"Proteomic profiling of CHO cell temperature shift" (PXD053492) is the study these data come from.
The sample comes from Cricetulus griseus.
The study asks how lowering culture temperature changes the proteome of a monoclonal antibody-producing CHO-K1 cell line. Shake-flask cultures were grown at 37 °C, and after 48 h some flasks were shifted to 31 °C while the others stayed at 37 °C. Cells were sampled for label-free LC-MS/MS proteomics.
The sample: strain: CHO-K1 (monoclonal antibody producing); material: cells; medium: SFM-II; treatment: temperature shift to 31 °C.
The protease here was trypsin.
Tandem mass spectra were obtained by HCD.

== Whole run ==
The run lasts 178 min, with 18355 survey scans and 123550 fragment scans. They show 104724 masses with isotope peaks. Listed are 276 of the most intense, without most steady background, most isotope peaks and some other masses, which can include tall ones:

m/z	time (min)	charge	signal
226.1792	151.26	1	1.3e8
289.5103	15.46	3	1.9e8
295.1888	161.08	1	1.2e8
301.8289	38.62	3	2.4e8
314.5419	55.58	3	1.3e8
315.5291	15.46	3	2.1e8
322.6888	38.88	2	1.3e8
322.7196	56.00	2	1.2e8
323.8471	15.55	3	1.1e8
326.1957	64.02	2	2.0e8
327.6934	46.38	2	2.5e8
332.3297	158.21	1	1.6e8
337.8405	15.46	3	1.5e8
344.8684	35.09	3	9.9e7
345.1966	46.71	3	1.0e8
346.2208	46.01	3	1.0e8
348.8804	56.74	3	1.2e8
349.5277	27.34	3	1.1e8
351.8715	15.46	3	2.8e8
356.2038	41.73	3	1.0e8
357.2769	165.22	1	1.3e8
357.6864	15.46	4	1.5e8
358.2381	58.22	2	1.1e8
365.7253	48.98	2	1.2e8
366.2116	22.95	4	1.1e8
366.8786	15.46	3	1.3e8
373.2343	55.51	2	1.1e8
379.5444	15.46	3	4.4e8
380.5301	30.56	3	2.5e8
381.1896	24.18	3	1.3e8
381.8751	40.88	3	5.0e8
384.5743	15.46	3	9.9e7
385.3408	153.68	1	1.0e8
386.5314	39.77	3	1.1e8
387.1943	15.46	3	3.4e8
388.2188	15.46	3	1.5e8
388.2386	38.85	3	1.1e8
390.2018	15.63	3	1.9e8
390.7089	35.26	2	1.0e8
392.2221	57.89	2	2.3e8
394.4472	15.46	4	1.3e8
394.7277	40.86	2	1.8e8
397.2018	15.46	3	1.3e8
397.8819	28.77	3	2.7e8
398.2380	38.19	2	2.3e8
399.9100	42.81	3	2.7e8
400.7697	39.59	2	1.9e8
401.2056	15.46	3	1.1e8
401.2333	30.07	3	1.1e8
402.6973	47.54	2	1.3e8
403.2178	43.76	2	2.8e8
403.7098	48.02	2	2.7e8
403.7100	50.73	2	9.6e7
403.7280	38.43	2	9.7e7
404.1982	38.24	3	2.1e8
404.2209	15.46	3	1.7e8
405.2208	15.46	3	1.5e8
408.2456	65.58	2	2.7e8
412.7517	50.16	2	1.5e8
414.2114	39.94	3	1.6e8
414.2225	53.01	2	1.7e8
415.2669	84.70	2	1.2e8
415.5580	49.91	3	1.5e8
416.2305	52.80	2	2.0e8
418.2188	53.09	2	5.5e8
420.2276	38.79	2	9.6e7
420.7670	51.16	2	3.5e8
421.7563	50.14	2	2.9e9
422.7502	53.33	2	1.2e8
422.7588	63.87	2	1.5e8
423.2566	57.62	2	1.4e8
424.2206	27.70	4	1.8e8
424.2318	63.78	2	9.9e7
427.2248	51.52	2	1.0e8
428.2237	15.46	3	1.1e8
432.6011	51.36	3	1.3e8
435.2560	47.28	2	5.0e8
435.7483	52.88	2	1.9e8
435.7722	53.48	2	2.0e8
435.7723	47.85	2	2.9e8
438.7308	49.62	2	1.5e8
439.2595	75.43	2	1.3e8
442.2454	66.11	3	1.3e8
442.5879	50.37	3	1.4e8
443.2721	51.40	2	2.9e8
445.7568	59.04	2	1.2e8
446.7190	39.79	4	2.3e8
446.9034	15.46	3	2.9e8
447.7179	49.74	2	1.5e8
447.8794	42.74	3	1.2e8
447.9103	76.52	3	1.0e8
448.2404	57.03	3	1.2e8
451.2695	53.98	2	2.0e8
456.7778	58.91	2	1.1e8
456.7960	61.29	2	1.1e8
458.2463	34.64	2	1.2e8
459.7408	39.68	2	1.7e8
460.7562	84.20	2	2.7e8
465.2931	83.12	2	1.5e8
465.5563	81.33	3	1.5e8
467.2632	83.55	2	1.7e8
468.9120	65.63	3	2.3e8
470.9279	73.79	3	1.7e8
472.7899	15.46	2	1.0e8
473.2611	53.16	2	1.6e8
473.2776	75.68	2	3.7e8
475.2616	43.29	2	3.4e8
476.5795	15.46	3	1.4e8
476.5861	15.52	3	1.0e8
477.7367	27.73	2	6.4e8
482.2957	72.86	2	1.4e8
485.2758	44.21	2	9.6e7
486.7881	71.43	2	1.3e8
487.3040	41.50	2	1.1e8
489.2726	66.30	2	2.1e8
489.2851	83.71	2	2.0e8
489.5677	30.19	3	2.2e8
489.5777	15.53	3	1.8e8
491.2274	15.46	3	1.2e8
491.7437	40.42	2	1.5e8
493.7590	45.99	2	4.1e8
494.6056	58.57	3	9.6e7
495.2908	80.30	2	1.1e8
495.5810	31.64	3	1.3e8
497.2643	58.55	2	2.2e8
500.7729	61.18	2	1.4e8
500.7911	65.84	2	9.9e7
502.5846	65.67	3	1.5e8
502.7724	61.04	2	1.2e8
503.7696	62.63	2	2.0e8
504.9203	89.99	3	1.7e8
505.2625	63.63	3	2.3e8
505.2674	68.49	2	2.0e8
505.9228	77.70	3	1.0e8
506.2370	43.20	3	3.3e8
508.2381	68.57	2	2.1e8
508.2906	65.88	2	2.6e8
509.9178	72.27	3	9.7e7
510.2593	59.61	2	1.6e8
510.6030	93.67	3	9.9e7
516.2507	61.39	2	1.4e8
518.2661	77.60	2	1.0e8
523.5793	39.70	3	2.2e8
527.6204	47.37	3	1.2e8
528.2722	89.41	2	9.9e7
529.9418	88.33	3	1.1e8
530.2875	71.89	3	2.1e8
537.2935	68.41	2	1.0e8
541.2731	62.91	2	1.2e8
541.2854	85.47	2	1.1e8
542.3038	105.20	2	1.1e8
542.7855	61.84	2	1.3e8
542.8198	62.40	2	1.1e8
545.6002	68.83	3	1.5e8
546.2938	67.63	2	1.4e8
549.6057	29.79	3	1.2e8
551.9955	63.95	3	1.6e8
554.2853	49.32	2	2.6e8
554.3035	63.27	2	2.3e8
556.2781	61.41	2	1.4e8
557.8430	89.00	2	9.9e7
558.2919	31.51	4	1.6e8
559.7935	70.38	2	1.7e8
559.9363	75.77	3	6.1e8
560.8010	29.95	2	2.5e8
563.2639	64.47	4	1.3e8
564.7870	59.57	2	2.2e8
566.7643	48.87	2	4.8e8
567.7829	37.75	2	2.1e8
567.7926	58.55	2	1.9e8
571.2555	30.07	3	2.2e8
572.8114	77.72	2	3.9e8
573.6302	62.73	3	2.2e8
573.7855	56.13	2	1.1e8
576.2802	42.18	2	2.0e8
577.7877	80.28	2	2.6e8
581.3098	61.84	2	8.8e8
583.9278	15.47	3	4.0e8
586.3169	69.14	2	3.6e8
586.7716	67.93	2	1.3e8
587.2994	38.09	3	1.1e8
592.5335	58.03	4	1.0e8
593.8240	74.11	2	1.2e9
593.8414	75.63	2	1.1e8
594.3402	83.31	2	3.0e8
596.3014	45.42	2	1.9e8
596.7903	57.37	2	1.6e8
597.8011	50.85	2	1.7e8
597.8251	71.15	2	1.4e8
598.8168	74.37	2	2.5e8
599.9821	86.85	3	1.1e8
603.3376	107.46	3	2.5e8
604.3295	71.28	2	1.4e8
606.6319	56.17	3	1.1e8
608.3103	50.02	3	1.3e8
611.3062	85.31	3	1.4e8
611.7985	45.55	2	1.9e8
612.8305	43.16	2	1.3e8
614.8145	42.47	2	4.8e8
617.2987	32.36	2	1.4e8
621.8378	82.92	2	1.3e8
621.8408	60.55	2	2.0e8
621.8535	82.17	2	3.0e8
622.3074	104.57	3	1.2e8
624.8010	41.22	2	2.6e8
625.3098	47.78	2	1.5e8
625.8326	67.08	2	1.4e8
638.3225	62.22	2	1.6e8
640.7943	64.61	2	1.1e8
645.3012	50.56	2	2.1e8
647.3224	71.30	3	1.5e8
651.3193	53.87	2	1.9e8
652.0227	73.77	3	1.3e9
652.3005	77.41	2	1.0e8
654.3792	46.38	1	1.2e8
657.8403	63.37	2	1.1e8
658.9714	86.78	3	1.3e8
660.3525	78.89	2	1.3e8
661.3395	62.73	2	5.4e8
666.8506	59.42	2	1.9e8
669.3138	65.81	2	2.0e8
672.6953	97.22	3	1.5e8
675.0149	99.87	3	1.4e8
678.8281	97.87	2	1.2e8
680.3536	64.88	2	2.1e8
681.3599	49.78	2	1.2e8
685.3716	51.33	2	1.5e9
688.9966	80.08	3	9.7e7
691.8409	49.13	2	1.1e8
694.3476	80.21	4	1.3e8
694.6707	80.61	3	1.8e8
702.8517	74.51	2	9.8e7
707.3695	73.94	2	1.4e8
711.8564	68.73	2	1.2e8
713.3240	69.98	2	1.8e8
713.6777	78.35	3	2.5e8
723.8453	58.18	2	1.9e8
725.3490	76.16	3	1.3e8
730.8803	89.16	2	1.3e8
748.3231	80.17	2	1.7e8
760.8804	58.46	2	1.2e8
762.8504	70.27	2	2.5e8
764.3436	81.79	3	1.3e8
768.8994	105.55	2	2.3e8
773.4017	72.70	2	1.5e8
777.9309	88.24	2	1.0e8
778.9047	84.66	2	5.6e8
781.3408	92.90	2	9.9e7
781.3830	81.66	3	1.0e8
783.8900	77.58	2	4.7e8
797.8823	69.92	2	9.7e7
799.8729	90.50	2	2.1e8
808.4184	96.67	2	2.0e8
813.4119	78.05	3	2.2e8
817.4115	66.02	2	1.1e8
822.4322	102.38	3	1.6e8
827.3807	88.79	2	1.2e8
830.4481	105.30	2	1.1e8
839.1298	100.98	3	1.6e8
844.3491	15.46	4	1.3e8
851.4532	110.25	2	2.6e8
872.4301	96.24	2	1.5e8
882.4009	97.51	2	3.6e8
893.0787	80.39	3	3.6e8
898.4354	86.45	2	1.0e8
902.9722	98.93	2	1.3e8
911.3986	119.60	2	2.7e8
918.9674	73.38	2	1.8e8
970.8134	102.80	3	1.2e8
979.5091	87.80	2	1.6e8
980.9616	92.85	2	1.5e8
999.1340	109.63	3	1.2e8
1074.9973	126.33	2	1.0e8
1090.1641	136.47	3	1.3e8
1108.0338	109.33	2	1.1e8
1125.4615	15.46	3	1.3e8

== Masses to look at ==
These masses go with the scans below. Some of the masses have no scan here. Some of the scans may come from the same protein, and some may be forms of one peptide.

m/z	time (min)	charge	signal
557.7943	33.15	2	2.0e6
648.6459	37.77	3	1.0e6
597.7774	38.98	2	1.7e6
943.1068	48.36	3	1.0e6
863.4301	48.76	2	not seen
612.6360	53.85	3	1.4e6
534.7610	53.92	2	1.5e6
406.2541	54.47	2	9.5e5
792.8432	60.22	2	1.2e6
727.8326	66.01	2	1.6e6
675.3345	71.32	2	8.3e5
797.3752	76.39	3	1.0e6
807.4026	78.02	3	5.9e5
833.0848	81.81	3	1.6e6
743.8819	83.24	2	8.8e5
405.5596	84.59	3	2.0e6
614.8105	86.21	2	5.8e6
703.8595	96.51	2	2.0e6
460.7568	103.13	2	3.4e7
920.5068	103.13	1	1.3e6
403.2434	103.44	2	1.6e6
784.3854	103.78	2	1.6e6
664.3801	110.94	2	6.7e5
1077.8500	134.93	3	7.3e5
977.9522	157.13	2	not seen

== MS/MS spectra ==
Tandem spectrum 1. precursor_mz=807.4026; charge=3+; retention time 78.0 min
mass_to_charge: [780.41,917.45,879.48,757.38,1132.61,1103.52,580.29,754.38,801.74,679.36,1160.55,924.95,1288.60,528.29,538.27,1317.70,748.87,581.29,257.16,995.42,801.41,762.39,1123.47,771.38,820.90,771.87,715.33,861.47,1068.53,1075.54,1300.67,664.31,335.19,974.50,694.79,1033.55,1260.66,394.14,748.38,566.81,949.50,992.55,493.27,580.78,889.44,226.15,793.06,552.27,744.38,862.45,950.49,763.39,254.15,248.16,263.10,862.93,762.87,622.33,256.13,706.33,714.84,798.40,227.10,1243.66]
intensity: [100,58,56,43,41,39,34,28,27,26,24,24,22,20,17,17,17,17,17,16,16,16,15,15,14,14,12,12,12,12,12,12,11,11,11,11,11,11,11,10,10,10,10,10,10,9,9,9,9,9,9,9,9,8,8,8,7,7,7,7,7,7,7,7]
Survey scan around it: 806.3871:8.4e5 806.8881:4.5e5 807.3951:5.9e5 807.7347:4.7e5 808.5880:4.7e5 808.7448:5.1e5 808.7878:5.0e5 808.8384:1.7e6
Assignments: -
Top candidate: no reliable match

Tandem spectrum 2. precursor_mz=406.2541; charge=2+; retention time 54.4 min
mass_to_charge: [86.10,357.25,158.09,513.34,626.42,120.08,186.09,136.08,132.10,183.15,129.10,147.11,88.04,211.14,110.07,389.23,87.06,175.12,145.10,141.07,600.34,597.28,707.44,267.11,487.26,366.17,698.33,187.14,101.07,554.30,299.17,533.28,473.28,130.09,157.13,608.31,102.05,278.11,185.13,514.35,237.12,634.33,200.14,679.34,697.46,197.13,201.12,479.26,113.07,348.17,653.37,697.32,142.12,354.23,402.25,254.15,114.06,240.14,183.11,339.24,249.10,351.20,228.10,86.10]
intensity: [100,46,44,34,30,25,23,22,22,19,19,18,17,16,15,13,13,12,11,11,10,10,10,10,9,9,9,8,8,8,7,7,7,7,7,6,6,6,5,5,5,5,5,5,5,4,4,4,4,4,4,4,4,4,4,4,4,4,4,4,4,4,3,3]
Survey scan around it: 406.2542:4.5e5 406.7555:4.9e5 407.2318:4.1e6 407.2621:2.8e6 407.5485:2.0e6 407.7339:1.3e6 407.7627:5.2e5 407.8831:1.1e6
Assignments: 147.11 (y1); 357.25 (y3); 513.34 (y5); 626.42 (y6); 697.46 (y7); 186.09 (b2); 299.17 (b3); 129.10 (y1-H2O); 130.09 (y1-NH3); 339.24 (y3-H2O); 87.06 (a1); 158.09 (a2); 157.13 (int. AL-CO); 183.15 (int. PI-CO); 185.13 (int. AL); 197.13 (int. VP); 211.14 (int. PI); 254.15 (int. GVP); 86.10 (L/I immonium)
Top candidate: NALGVPIK [0.99]

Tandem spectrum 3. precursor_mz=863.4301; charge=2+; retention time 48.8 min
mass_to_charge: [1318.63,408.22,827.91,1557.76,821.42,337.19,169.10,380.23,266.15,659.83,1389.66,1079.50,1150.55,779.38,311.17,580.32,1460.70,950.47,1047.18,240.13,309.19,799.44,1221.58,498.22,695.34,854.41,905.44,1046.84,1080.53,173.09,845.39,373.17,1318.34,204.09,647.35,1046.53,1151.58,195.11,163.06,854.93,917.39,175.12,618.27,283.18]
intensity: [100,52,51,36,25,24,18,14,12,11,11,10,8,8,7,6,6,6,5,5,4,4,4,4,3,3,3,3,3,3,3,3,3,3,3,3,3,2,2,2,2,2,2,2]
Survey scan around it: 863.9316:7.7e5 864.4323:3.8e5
Assignments: 175.12 (y1); 580.32 (y6); 821.42 (y9); 950.47 (y10); 1079.50 (y11); 1150.55 (y12); 1221.58 (y13); 1318.63 (y14); 659.83 (y14++); 1389.66 (y15); 695.34 (y15++); 1460.70 (y16); 1557.76 (y17); 779.38 (y17++); 827.91 (y18++); 169.10 (b2); 266.15 (b3); 337.19 (b4); 408.22 (b5); 647.35 (b8); 905.44 (b10); 309.19 (a4); 380.23 (a5); 195.11 (int. PP); 240.13 (int. PAA); 311.17 (int. AAPA); 498.22 (int. PAAEE)
Top candidate: APPAAPAAEEPGSPGGPPR [0.99]

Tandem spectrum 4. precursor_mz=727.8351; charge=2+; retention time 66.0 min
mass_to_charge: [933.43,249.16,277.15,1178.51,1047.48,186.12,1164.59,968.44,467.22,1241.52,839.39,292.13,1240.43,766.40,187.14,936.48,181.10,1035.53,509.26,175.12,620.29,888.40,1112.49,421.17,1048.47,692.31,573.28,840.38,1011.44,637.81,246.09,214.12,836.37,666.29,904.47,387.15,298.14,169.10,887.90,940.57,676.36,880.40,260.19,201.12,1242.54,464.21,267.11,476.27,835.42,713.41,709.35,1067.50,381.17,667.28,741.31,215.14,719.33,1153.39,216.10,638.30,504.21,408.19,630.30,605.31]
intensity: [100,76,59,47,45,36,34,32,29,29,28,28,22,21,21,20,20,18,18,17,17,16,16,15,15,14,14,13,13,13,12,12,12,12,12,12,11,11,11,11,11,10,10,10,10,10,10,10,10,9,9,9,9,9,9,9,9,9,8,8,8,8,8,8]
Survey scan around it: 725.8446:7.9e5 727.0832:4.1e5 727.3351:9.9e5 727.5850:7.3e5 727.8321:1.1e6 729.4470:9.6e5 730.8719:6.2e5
Assignments: 260.19 (y2); 476.27 (y4); 605.31 (y5); 676.36 (y6); 836.37 (y7); 933.43 (y8); 467.22 (y8++); 1047.48 (y9); 1178.51 (y10); 277.15 (b2); 408.19 (b3); 249.16 (a2); 719.33 (prec-NH3++)
Top candidate: LYMNPC[Carbamidomethyl]AESELK [0.99]
Probable co-eluting peptide: VGDDVEFEVSSDR, charge 2, m/z 727.33; its peaks: 175.12 (y1); 387.15 (b4); 464.21 (y4); 839.39 (y7); 1067.50 (y9)

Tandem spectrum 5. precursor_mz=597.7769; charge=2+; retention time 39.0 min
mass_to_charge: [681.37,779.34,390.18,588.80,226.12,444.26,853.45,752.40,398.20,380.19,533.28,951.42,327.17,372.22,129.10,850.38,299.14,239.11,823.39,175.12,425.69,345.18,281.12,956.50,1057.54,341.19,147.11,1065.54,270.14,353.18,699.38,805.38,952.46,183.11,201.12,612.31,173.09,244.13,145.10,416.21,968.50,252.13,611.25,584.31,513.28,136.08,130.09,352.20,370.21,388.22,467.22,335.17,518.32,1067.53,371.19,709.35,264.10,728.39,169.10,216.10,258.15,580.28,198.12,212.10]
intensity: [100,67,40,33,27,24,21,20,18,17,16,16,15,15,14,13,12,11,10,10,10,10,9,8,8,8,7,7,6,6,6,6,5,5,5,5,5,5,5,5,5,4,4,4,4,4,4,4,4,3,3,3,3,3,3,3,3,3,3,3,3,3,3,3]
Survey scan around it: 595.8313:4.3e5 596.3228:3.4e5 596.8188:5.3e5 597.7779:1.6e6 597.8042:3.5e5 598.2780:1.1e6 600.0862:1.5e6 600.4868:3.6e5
Assignments: 175.12 (y1); 444.26 (y4); 611.25 (y5); 779.34 (y7); 390.18 (y7++); 850.38 (y8); 425.69 (y8++); 951.42 (y9); 244.13 (b3); 345.18 (b4); 416.21 (b5); 513.28 (y5-H3PO4); 681.37 (y7-H3PO4); 341.19 (y7-H3PO4++); 752.40 (y8-H3PO4); 853.45 (y9-H3PO4); 226.12 (b3-H2O); 327.17 (b4-H2O); 398.20 (b5-H2O); 388.22 (a5); 145.10 (int. TA-CO); 169.10 (int. AP); 173.09 (int. TA); 183.11 (int. VT-H2O); 201.12 (int. VT); 252.13 (int. TAP-H2O); 270.14 (int. TAP)
Top candidate: GSVTAPAS[Phospho]PTAR [0.95]

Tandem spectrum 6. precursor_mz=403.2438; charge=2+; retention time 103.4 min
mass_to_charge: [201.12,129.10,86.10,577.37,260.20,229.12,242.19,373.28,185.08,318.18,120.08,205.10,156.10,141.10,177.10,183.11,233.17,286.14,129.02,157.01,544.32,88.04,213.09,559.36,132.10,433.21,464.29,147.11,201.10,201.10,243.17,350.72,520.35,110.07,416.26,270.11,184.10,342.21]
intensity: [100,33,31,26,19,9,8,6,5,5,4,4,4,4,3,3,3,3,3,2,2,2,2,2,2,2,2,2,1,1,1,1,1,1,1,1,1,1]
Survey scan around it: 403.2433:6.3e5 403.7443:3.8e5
Assignments: 132.10 (y1); 260.20 (y2); 373.28 (y3); 520.35 (y4); 577.37 (y5); 229.12 (b2); 286.14 (b3); 433.21 (b4); 242.19 (y2-H2O); 243.17 (y2-NH3); 88.04 (a1); 201.12 (a2); 177.10 (int. GF-CO); 205.10 (int. GF); 318.18 (int. IGF); 86.10 (L/I immonium); 120.08 (F immonium)
Top candidate: DIGFIKL [0.98]

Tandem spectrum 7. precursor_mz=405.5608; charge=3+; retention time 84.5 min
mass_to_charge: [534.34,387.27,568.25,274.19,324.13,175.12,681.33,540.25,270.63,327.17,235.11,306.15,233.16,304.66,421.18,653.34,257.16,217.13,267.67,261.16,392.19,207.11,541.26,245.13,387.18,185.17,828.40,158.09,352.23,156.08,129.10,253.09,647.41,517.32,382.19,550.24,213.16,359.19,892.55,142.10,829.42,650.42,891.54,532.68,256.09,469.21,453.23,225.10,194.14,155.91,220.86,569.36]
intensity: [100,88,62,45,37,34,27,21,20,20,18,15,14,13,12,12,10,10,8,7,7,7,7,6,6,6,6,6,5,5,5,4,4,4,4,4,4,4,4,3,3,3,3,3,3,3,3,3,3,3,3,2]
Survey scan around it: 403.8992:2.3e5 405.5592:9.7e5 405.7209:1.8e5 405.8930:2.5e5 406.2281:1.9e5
Assignments: 175.12 (y1); 387.27 (y3); 194.14 (y3++); 534.34 (y4); 267.67 (y4++); 891.54 (y7); 324.13 (b3); 421.18 (b4); 568.25 (b5); 681.33 (b6); 828.40 (b7); 158.09 (y1-NH3); 517.32 (y4-NH3); 550.24 (b5-H2O); 540.25 (a5); 653.34 (a6); 185.17 (int. VI-CO); 213.16 (int. VI); 217.13 (int. PF-CO); 225.10 (int. DH-CO); 233.16 (int. FL-CO); 245.13 (int. PF); 253.09 (int. DH); 261.16 (int. FL); 382.19 (int. HPF)
Top candidate: ADHPFLFVIR [0.90]; ADHPFLFIVR [0.10]
These differ by one swap of neighbours.

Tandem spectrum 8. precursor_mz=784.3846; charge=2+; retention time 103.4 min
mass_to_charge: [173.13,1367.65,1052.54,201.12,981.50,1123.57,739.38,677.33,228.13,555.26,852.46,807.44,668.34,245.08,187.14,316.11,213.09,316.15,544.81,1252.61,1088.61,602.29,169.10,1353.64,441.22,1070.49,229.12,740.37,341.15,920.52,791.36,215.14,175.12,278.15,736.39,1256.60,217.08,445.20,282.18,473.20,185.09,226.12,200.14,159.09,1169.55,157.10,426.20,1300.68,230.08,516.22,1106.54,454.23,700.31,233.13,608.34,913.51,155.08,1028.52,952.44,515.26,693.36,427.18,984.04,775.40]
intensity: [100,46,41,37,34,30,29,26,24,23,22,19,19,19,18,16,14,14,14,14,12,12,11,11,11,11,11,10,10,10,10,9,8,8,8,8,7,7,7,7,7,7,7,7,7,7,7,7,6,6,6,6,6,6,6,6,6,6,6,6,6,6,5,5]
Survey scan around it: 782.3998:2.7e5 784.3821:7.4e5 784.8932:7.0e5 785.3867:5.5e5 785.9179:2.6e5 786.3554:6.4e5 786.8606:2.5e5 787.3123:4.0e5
Assignments: 278.15 (y2); 441.22 (y3); 555.26 (y4); 668.34 (y5); 739.38 (y6); 852.46 (y7); 981.50 (y8); 1052.54 (y9); 1123.57 (y10); 1252.61 (y11); 1367.65 (y12); 201.12 (b2); 316.15 (b3); 445.20 (b4); 1106.54 (y10-NH3); 427.18 (b4-H2O); 173.13 (a2); 200.14 (int. LN-CO); 217.08 (int. DE-CO); 228.13 (int. LN); 245.08 (int. DE)
Top candidate: TVDEAAELALNYMK [0.99]

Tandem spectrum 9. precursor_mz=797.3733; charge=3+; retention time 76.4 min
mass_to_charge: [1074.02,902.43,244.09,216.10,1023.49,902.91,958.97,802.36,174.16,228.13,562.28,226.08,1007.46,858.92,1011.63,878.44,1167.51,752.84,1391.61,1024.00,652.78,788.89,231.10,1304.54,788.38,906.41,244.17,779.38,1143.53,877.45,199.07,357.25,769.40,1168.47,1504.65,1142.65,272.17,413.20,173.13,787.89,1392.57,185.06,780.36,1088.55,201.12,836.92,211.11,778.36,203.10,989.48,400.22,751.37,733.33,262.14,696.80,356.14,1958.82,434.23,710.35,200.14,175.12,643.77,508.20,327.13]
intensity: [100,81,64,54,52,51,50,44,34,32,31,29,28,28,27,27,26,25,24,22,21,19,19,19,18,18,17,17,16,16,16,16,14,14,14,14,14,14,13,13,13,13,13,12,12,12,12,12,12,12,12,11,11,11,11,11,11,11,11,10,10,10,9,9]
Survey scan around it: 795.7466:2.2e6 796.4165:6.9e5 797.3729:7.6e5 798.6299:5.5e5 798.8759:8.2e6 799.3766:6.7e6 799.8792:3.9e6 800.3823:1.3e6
Assignments: 262.14 (y2); 434.23 (y4); 562.28 (y6); 778.36 (y8); 906.41 (y10); 1007.46 (y11); 1167.51 (y12); 1304.54 (y13); 652.78 (y13++); 1391.61 (y14); 1504.65 (y15); 752.84 (y15++); 802.36 (y16++); 858.92 (y17++); 902.43 (y18++); 958.97 (y19++); 1023.49 (y20++); 1074.02 (y21++); 244.09 (b2); 643.77 (y13-H2O++); 226.08 (b2-H2O); 327.13 (b3-H2O); 216.10 (a2); 173.13 (int. LS-CO); 201.12 (int. LS); 203.10 (int. ET-CO); 231.10 (int. ET)
Top candidate: NETELSLVLSHC[Carbamidomethyl]TGATDGATADK [0.99]

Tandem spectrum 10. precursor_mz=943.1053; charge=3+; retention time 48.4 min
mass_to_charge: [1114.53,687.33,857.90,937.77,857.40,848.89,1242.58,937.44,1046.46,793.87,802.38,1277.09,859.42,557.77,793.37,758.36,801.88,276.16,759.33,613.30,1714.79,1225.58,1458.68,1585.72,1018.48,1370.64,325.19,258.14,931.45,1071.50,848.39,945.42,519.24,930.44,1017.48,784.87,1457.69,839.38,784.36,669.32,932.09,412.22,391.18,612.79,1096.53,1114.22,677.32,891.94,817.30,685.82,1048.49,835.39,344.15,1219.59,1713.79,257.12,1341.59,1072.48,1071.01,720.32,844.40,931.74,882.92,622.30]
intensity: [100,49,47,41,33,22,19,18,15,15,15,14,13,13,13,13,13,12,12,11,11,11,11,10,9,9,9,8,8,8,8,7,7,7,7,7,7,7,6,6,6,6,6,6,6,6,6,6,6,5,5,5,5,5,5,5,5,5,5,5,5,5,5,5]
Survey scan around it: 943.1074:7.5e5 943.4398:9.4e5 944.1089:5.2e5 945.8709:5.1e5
Assignments: 276.16 (y2); 391.18 (y3); 519.24 (y5); 687.33 (y7); 758.36 (y8); 859.42 (y9); 930.44 (y10); 1017.48 (y11); 1114.53 (y12); 557.77 (y12++); 817.30 (b7); 945.42 (b8); 1046.46 (b9); 1242.58 (b11); 1370.64 (b12); 685.82 (b12++); 1457.69 (b13); 1585.72 (b14); 793.37 (b14++); 1713.79 (b15); 857.40 (b15++); 1071.01 (b20++); 258.14 (y2-H2O); 669.32 (y7-H2O); 1096.53 (y12-H2O); 1225.58 (y13-NH3); 784.87 (y16-NH3++); 882.92 (y18-NH3++); 612.79 (b11-H2O++); 677.32 (b12-NH3++); 720.32 (b13-H2O++); 784.36 (b14-H2O++); 848.39 (b15-H2O++); 848.89 (b15-NH3++); 937.44 (prec-NH3+++); 257.12 (int. QQ); 325.19 (int. PVQ); 344.15 (int. QSQ); 412.22 (int. PVQS); 793.87 (b14++ isotope); 857.90 (b15++ isotope); 931.45 (y10 isotope); 1458.68 (b13 isotope)
Top candidate: [Acetyl]-MEEGGRDKTPVQSQQPSATAPAGADEK [0.99]

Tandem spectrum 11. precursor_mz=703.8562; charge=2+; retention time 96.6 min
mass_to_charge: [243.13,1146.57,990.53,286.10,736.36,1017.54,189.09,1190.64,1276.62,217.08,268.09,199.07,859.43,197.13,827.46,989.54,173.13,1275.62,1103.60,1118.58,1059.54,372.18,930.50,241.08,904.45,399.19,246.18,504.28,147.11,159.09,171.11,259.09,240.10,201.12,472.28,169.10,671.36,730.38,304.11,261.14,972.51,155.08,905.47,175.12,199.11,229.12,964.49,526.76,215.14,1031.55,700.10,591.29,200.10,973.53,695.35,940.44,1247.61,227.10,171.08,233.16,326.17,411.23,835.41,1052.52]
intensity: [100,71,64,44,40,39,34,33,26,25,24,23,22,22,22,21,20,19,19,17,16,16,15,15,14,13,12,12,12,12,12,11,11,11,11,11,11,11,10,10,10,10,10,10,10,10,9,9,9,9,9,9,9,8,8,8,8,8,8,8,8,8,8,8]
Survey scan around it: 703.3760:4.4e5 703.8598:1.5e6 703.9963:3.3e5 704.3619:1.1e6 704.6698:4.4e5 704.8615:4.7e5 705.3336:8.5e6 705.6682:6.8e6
Assignments: 261.14 (y2); 671.36 (y6); 827.46 (y7); 990.53 (y8); 1103.60 (y9); 1190.64 (y10); 217.08 (b2); 304.11 (b3); 736.36 (b6); 904.45 (b8); 1017.54 (b9); 1146.57 (b10); 1275.62 (b11); 243.13 (y2-H2O); 372.18 (y3-H2O); 972.51 (y8-H2O); 199.07 (b2-H2O); 286.10 (b3-H2O); 399.19 (b4-H2O); 189.09 (a2); 989.54 (a9); 1118.58 (a10); 695.35 (prec-NH3++); 169.10 (int. PA); 173.13 (int. SL-CO); 201.12 (int. SL); 241.08 (int. EE-H2O); 259.09 (int. EE); 411.23 (int. PALE); 1276.62 (b11 isotope)
Top candidate: DTSLYRPALEEL [0.99]

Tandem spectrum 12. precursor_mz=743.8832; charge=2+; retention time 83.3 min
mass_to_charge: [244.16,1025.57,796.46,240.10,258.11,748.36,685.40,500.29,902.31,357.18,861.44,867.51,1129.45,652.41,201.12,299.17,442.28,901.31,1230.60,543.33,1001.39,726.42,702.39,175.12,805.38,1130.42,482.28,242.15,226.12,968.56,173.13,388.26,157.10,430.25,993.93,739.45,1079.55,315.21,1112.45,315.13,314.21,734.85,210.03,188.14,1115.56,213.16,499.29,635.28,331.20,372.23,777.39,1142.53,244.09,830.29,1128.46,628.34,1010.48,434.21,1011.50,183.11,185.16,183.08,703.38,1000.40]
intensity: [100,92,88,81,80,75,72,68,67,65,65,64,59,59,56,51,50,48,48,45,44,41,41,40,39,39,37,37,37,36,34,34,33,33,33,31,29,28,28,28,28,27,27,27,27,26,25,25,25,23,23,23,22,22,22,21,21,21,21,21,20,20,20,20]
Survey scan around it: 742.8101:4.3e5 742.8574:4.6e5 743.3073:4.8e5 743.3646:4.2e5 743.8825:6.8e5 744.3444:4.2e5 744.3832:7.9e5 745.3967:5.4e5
Assignments: 175.12 (y1); 442.28 (y4); 652.41 (y6); 739.45 (y7); 796.46 (y8); 867.51 (y9); 968.56 (y10); 1025.57 (y11); 315.13 (b4); 1142.53 (b13)
Top candidate: AGADFGTAGSPLPLGR [0.99]

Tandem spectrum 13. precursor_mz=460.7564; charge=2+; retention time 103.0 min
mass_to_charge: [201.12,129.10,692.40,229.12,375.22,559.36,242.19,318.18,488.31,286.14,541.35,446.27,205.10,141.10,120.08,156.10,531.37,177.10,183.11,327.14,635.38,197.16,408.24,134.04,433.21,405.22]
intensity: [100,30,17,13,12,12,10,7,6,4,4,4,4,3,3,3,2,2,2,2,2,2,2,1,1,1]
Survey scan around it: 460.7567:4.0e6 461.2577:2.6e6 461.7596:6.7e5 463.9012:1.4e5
Relative to scan 6, this peptide measures about 115.03 Da heavier. Shared peaks include that scan's b2, b3 and b4. Shifted by that mass: scan 6's y2 to 375.22 (y3 here), y3 to 488.31 (y4 here), y4 to 635.38 (y5 here), y5 to 692.40 (y6 here).
Assignments: 134.04 (y1); 375.22 (y3); 488.31 (y4); 635.38 (y5); 692.40 (y6); 229.12 (b2); 286.14 (b3); 433.21 (b4); 201.12 (a2); 177.10 (int. GF-CO); 205.10 (int. GF); 242.19 (int. IK); 318.18 (int. IGF); 446.27 (int. GFIK); 120.08 (F immonium)
Top candidate: DIGFIKLD [0.99]

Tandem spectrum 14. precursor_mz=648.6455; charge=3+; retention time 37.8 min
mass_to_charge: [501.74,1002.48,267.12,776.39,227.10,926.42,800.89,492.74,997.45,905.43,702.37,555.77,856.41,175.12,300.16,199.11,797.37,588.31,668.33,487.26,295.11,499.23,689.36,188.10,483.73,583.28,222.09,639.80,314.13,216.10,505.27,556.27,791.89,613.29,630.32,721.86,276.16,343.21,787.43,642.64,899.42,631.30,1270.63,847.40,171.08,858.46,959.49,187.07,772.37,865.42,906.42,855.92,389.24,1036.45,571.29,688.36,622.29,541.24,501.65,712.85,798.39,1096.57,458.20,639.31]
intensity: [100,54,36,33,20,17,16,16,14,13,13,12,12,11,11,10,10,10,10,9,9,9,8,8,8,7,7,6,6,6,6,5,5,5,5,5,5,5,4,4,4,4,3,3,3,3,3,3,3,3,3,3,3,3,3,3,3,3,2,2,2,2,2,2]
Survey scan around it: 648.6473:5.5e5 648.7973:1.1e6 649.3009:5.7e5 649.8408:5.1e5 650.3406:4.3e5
Assignments: 276.16 (y2); 389.24 (y3); 702.37 (y6); 858.46 (y8); 959.49 (y9); 1096.57 (y10); 1270.63 (y12); 721.86 (y14++); 772.37 (y15++); 800.89 (y16++); 216.10 (b2); 899.42 (b18++); 712.85 (y14-H2O++); 791.89 (y16-H2O++); 855.92 (y17-H2O++); 856.41 (y17-NH3++); 188.10 (a2); 642.64 (prec-H2O+++)
Top candidate: NTQGTATSSHTGVPTDIEK [0.99]

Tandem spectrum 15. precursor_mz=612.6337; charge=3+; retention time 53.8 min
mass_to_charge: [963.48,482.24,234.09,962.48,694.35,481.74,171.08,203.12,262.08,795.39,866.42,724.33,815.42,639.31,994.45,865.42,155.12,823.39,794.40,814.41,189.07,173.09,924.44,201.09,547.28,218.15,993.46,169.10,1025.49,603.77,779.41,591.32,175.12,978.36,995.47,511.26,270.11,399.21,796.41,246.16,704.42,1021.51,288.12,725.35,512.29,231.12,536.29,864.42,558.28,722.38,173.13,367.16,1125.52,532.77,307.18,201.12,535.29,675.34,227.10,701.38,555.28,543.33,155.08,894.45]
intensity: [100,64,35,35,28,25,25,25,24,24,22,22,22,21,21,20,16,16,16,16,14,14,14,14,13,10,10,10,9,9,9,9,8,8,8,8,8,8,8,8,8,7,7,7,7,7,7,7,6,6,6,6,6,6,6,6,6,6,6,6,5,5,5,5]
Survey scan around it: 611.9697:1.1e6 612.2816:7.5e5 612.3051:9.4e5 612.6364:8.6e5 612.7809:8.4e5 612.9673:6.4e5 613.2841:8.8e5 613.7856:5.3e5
Assignments: 175.12 (y1); 724.33 (y6); 894.45 (y8); 639.31 (y12++); 201.09 (b2); 288.12 (b3); 270.11 (b3-H2O); 924.44 (b10-H2O); 173.09 (a2)
Top candidate: AESLSAPATNGLPHAEDR [0.90]
Probable co-eluting peptide: EATTEFSVDAR, charge 2, m/z 613.28; its peaks: 246.16 (y2); 547.28 (y5); 694.35 (y6); 823.39 (y7); 1025.49 (y9)

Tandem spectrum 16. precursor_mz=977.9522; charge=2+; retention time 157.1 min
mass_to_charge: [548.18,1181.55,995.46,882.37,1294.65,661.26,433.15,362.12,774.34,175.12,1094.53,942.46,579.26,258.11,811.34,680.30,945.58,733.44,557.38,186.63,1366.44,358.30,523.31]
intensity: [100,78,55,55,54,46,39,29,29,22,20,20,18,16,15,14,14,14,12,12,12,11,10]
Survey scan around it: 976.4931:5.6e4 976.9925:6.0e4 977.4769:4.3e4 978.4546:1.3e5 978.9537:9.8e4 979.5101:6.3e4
Assignments: 175.12 (y1); 579.26 (y5); 680.30 (y6); 811.34 (y7); 882.37 (y8); 995.46 (y9); 1094.53 (y10); 1181.55 (y11); 1294.65 (y12); 362.12 (b3); 433.15 (b4); 548.18 (b5); 661.26 (b6); 774.34 (b7); 258.11 (int. AAD)
Top candidate: C[Pyro-carbamidomethyl]FAADIISVLAMTMSGER [0.70]; other [0.30]

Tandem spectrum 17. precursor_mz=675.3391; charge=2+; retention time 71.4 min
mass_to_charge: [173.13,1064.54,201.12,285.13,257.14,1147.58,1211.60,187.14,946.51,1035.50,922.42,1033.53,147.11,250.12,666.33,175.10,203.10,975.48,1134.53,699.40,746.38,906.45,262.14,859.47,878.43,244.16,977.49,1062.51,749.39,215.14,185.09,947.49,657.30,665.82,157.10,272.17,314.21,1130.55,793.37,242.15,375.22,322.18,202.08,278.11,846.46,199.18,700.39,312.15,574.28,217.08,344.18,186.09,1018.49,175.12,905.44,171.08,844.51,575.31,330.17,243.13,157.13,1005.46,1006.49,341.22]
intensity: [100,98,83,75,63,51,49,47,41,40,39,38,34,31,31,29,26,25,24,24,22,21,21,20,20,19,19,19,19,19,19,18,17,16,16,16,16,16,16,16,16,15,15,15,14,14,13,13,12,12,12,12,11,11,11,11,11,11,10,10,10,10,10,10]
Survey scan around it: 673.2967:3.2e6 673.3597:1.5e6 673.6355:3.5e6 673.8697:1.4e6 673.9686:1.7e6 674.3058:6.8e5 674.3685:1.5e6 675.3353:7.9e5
Assignments: 147.11 (y1); 262.14 (y2); 375.22 (y3); 746.38 (y6); 859.47 (y7); 946.51 (y8); 1033.53 (y9); 1147.58 (y10); 203.10 (b2); 975.48 (b9); 1130.55 (y10-NH3); 185.09 (b2-H2O); 666.33 (prec-H2O++); 312.15 (int. SLE-H2O); 330.17 (int. SLE)
Top candidate: TTNSSLEEIIDK [0.99]

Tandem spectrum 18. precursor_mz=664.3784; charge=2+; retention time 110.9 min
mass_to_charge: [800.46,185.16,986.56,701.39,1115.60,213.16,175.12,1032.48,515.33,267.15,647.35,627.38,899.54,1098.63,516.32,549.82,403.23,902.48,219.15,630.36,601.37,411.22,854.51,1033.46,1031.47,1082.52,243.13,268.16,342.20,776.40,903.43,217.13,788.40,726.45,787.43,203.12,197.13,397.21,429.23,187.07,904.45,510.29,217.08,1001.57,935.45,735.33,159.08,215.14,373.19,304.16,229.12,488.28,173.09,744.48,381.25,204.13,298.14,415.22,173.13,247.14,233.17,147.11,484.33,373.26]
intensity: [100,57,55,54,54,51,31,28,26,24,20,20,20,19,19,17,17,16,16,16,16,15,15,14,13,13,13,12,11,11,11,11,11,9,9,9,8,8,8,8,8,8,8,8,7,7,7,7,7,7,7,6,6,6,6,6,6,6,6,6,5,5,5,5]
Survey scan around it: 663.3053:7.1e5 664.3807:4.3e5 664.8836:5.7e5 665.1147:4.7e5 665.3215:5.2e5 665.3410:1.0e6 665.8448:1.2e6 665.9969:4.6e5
Assignments: 175.12 (y1); 515.33 (y4); 630.36 (y5); 701.39 (y6); 800.46 (y7); 899.54 (y8); 986.56 (y9); 1115.60 (y10); 213.16 (b2); 342.20 (b3); 429.23 (b4); 627.38 (b6); 411.22 (b4-H2O); 510.29 (b5-H2O); 185.16 (a2); 159.08 (int. AD-CO); 187.07 (int. AD); 215.14 (int. LE-CO); 217.08 (int. ES); 229.12 (int. DL); 243.13 (int. LE); 415.22 (int. ESVV)
Top candidate: VLESVVADLLNR [0.99]
Probable co-eluting peptide: MVPFQVPEILR, charge 2, m/z 664.87; its peaks: 726.45 (y6); 854.51 (y7); 1001.57 (y8); 1098.63 (y9)

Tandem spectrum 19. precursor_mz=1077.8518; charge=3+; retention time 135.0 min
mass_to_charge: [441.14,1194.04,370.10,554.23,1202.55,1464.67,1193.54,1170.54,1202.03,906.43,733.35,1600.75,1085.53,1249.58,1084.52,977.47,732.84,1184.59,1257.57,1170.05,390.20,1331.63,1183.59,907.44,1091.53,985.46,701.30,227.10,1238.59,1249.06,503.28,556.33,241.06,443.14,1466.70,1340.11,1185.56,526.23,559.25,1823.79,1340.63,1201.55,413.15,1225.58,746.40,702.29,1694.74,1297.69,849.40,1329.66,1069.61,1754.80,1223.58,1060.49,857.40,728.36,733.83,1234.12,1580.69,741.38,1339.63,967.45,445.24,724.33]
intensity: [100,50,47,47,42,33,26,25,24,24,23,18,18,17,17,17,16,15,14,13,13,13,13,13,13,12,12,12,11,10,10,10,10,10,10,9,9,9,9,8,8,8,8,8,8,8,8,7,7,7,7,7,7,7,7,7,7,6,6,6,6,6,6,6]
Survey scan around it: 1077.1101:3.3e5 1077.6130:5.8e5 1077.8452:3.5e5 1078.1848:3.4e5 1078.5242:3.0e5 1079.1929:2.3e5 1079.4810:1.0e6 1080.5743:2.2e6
Assignments: 390.20 (y3); 503.28 (y4); 746.40 (y7); 849.40 (y8); 906.43 (y9); 977.47 (y10); 1091.53 (y11); 1238.59 (y12); 1464.67 (y14); 732.84 (y14++); 728.36 (b9); 857.40 (b10); 985.46 (b12); 1084.52 (b13); 1183.59 (b14); 724.33 (y14-NH3++); 967.45 (b12-H2O); 559.25 (int. PEFNA); 1085.53 (b13 isotope); 1184.59 (b14 isotope)
Top candidate: AGGSAVDAVEGAVVILENDPEFNAGCGSVLNEK [0.90]

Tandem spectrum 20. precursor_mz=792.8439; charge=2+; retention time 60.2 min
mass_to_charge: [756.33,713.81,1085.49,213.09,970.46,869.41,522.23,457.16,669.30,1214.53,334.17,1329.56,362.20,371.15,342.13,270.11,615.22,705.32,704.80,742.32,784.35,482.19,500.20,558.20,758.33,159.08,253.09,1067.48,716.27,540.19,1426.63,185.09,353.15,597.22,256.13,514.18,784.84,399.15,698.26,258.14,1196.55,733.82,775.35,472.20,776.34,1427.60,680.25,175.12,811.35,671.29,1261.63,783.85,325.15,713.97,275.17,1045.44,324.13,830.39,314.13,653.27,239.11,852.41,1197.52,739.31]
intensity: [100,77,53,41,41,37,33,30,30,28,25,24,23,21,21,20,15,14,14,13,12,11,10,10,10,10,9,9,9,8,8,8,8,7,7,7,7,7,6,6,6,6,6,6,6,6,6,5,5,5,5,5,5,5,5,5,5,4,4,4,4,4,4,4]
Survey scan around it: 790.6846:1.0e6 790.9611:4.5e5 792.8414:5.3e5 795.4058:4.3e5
Assignments: 275.17 (y2); 362.20 (y3); 522.23 (y4); 669.30 (y5); 756.33 (y6); 869.41 (y7); 970.46 (y8); 1085.49 (y9); 1214.53 (y10); 1329.56 (y11); 1426.63 (y12); 713.81 (y12++); 742.32 (y13++); 159.08 (b2); 256.13 (b3); 371.15 (b4); 500.20 (b5); 615.22 (b6); 716.27 (b7); 258.14 (y2-NH3); 739.31 (y6-NH3); 1067.48 (y9-H2O); 1197.52 (y10-NH3); 704.80 (y12-H2O++); 353.15 (b4-H2O); 482.19 (b5-H2O); 698.26 (b7-H2O); 811.35 (b8-H2O); 1045.44 (b10-H2O); 472.20 (a5); 783.85 (prec-H2O++); 185.09 (int. PD-CO); 213.09 (int. PD); 270.11 (int. GPD); 342.13 (int. PDE); 399.15 (int. GPDE); 457.16 (int. PDED); 558.20 (int. PDEDT)
Top candidate: TGPDEDTISFC[Carbamidomethyl]SQK [0.99]

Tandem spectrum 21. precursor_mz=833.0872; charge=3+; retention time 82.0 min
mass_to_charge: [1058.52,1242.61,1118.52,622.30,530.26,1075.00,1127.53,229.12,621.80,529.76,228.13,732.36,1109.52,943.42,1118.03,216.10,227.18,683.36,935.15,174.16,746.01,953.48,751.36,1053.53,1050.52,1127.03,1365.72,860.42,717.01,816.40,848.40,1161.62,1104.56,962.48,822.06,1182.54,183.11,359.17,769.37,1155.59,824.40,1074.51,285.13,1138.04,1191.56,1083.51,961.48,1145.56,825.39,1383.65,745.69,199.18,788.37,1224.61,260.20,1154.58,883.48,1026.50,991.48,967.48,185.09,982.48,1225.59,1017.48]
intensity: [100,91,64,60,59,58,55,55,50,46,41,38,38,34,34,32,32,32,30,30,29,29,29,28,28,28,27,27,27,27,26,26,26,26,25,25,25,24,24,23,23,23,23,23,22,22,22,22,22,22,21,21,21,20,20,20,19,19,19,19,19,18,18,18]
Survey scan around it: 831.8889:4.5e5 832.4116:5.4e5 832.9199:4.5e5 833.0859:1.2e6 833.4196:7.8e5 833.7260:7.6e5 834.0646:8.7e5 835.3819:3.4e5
Assignments: 732.36 (y7); 860.42 (y8); 961.48 (y9); 1058.52 (y10); 529.76 (y10++); 1145.56 (y11); 1242.61 (y12); 621.80 (y12++); 227.18 (b2); 1224.61 (y12-H2O); 1225.59 (y12-NH3); 199.18 (a2); 530.26 (y10++ isotope); 622.30 (y12++ isotope); 962.48 (y9 isotope)
Top candidate: ILLENLGEASSQPSPTQSAQEAAR [0.90]

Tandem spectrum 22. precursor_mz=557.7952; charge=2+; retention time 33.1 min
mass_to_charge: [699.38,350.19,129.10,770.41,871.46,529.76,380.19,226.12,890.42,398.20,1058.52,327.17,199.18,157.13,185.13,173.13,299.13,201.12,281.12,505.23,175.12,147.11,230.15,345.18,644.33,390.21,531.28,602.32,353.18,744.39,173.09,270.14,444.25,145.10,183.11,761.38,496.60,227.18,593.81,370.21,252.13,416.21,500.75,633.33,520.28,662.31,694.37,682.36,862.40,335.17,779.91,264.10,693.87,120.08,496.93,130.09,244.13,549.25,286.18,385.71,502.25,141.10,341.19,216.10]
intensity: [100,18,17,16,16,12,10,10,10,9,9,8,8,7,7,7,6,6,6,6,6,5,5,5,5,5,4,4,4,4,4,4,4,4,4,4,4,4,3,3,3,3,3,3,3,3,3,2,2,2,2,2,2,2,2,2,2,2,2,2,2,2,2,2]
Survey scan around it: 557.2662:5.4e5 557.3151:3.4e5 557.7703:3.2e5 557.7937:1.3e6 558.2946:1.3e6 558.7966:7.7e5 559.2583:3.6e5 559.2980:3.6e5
Against scan 5, this peptide measures about 79.96 Da lighter. The peaks in common include scan 5's b3, b4, b5, y1 and y4. Moved by the same mass, divided by the ion's charge: scan 5's y5 to 531.28, y7 to 699.38, y7++ to 350.19, y8 to 770.41, y8++ to 385.71.
Assignments: 175.12 (y1); 444.25 (y4); 531.28 (y5); 602.32 (y6); 699.38 (y7); 350.19 (y7++); 770.41 (y8); 385.71 (y8++); 871.46 (y9); 244.13 (b3); 345.18 (b4); 416.21 (b5); 682.36 (y7-NH3); 341.19 (y7-H2O++); 520.28 (y11-H2O++); 226.12 (b3-H2O); 327.17 (b4-H2O); 398.20 (b5-H2O); 145.10 (int. TA-CO); 173.09 (int. TA); 173.13 (int. VT-CO); 183.11 (int. VT-H2O); 201.12 (int. VT); 252.13 (int. TAP-H2O); 270.14 (int. TAP); 353.18 (int. PASP)
Top candidate: GSVTAPASPTAR [0.99]

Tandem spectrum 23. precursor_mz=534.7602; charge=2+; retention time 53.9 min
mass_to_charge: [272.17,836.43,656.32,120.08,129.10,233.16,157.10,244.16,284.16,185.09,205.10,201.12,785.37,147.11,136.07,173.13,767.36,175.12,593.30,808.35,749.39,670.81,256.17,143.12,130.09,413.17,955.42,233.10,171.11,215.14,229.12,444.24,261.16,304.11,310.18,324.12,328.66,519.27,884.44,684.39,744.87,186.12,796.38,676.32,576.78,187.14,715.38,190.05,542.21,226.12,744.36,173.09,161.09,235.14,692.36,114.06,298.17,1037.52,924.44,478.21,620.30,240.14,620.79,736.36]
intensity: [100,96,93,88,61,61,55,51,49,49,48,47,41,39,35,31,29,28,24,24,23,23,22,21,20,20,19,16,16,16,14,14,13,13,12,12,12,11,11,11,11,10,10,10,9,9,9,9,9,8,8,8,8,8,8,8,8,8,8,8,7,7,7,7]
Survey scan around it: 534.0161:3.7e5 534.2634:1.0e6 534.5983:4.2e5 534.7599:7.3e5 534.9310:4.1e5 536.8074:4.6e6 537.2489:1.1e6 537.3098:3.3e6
Assignments: 147.11 (y1); 244.16 (y2); 444.24 (y4); 656.32 (y6); 328.66 (y6++); 785.37 (y7); 884.44 (y8); 114.06 (b1); 185.09 (b2); 284.16 (b3); 129.10 (y1-H2O); 130.09 (y1-NH3); 767.36 (y7-H2O); 157.10 (a2); 256.17 (a3); 413.17 (int. EPDA)
Top candidate: [Acetyl]-AAVEPDAEPK [0.99]

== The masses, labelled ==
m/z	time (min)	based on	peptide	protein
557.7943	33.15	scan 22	GSVTAPASPTAR	Asrgl1
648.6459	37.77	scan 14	NTQGTATSSHTGVPTDIEK	Macf1
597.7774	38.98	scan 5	GSVTAPAS[Phospho]PTAR	Asrgl1
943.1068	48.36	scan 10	[Acetyl]-MEEGGRDKTPVQSQQPSATAPAGADEK	Psmd2
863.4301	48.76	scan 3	APPAAPAAEEPGSPGGPPR	Uncharacterized protein KIAA1522 homolog isoform X2 (A0A9J7FCF9)
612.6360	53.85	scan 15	AESLSAPATNGLPHAEDR	Uncharacterized protein KIAA1522 homolog isoform X2 (A0A9J7FCF9)
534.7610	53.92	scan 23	[Acetyl]-AAVEPDAEPK	Gtf3c5
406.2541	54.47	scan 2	NALGVPIK	Vacuolar protein sorting 13C (A0A8C2M076)
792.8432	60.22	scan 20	TGPDEDTISFC[Carbamidomethyl]SQK	Uncharacterized protein KIAA1522 homolog isoform X2 (A0A9J7FCF9)
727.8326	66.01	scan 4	LYMNPC[Carbamidomethyl]AESELK	Vacuolar protein sorting 13C (A0A8C2M076)
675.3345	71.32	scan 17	TTNSSLEEIIDK	Vacuolar protein sorting 13C (A0A8C2M076)
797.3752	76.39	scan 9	NETELSLVLSHC[Carbamidomethyl]TGATDGATADK	Vps16
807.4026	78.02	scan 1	no label	-
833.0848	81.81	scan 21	ILLENLGEASSQPSPTQSAQEAAR	Vacuolar protein sorting 13C (A0A8C2M076)
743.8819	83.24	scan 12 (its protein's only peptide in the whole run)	AGADFGTAGSPLPLGR	Sapcd2 (rests on one peptide)
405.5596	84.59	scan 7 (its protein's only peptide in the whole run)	ADHPFLFVIR	Serpinb7 (rests on one peptide)
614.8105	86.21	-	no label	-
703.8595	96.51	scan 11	DTSLYRPALEEL	Psmd2
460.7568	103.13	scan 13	DIGFIKLD	Small ribosomal subunit protein uS14 (A0A9J7GQB5)
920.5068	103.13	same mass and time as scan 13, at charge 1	DIGFIKLD	Small ribosomal subunit protein uS14 (A0A9J7GQB5)
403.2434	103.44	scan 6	DIGFIKL	Small ribosomal subunit protein uS14 (A0A9J7GQB5)
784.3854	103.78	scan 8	TVDEAAELALNYMK	Asrgl1
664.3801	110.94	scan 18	VLESVVADLLNR	Vacuolar protein sorting 13C (A0A8C2M076)
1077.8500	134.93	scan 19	AGGSAVDAVEGAVVILENDPEFNAGCGSVLNEK	Asrgl1
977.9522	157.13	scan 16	C[Pyro-carbamidomethyl]FAADIISVLAMTMSGER (uncertain)	Psmd2, if the peptide is right

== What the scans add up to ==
- Scans 2, 4, 17, 18 and 21: 5 peptides of Vacuolar protein sorting 13C (A0A8C2M076). These scans cover residues 2-13, 305-316, 732-743, 1874-1897 and 2416-2423 of its 3742 residues.
- Scans 3, 15 and 20: 3 peptides of Uncharacterized protein KIAA1522 homolog isoform X2 (Kiaa1522, A0A9J7FCF9). These scans cover residues 5-23, 155-168 and 1038-1055 of its 1081 residues.
- Scans 5, 8, 19 and 22: 3 peptides of Isoaspartyl peptidase/L-asparaginase (Asrgl1, A0A9J7JDP9). These scans cover residues 15-26, 70-102 and 273-286 of its 389 residues.
- Scans 6 and 13: 2 peptides of Small ribosomal subunit protein uS14 (LOC100765721, A0A9J7GQB5). These scans cover residues 51-58 of its 58 residues.
- Scans 10 and 11: 2 peptides of 26S proteasome non-ATPase regulatory subunit 2 (Psmd2, A0A061IBI6). These scans cover residues 1-27 and 67-78 of its 908 residues. Scan 16 may belong here too.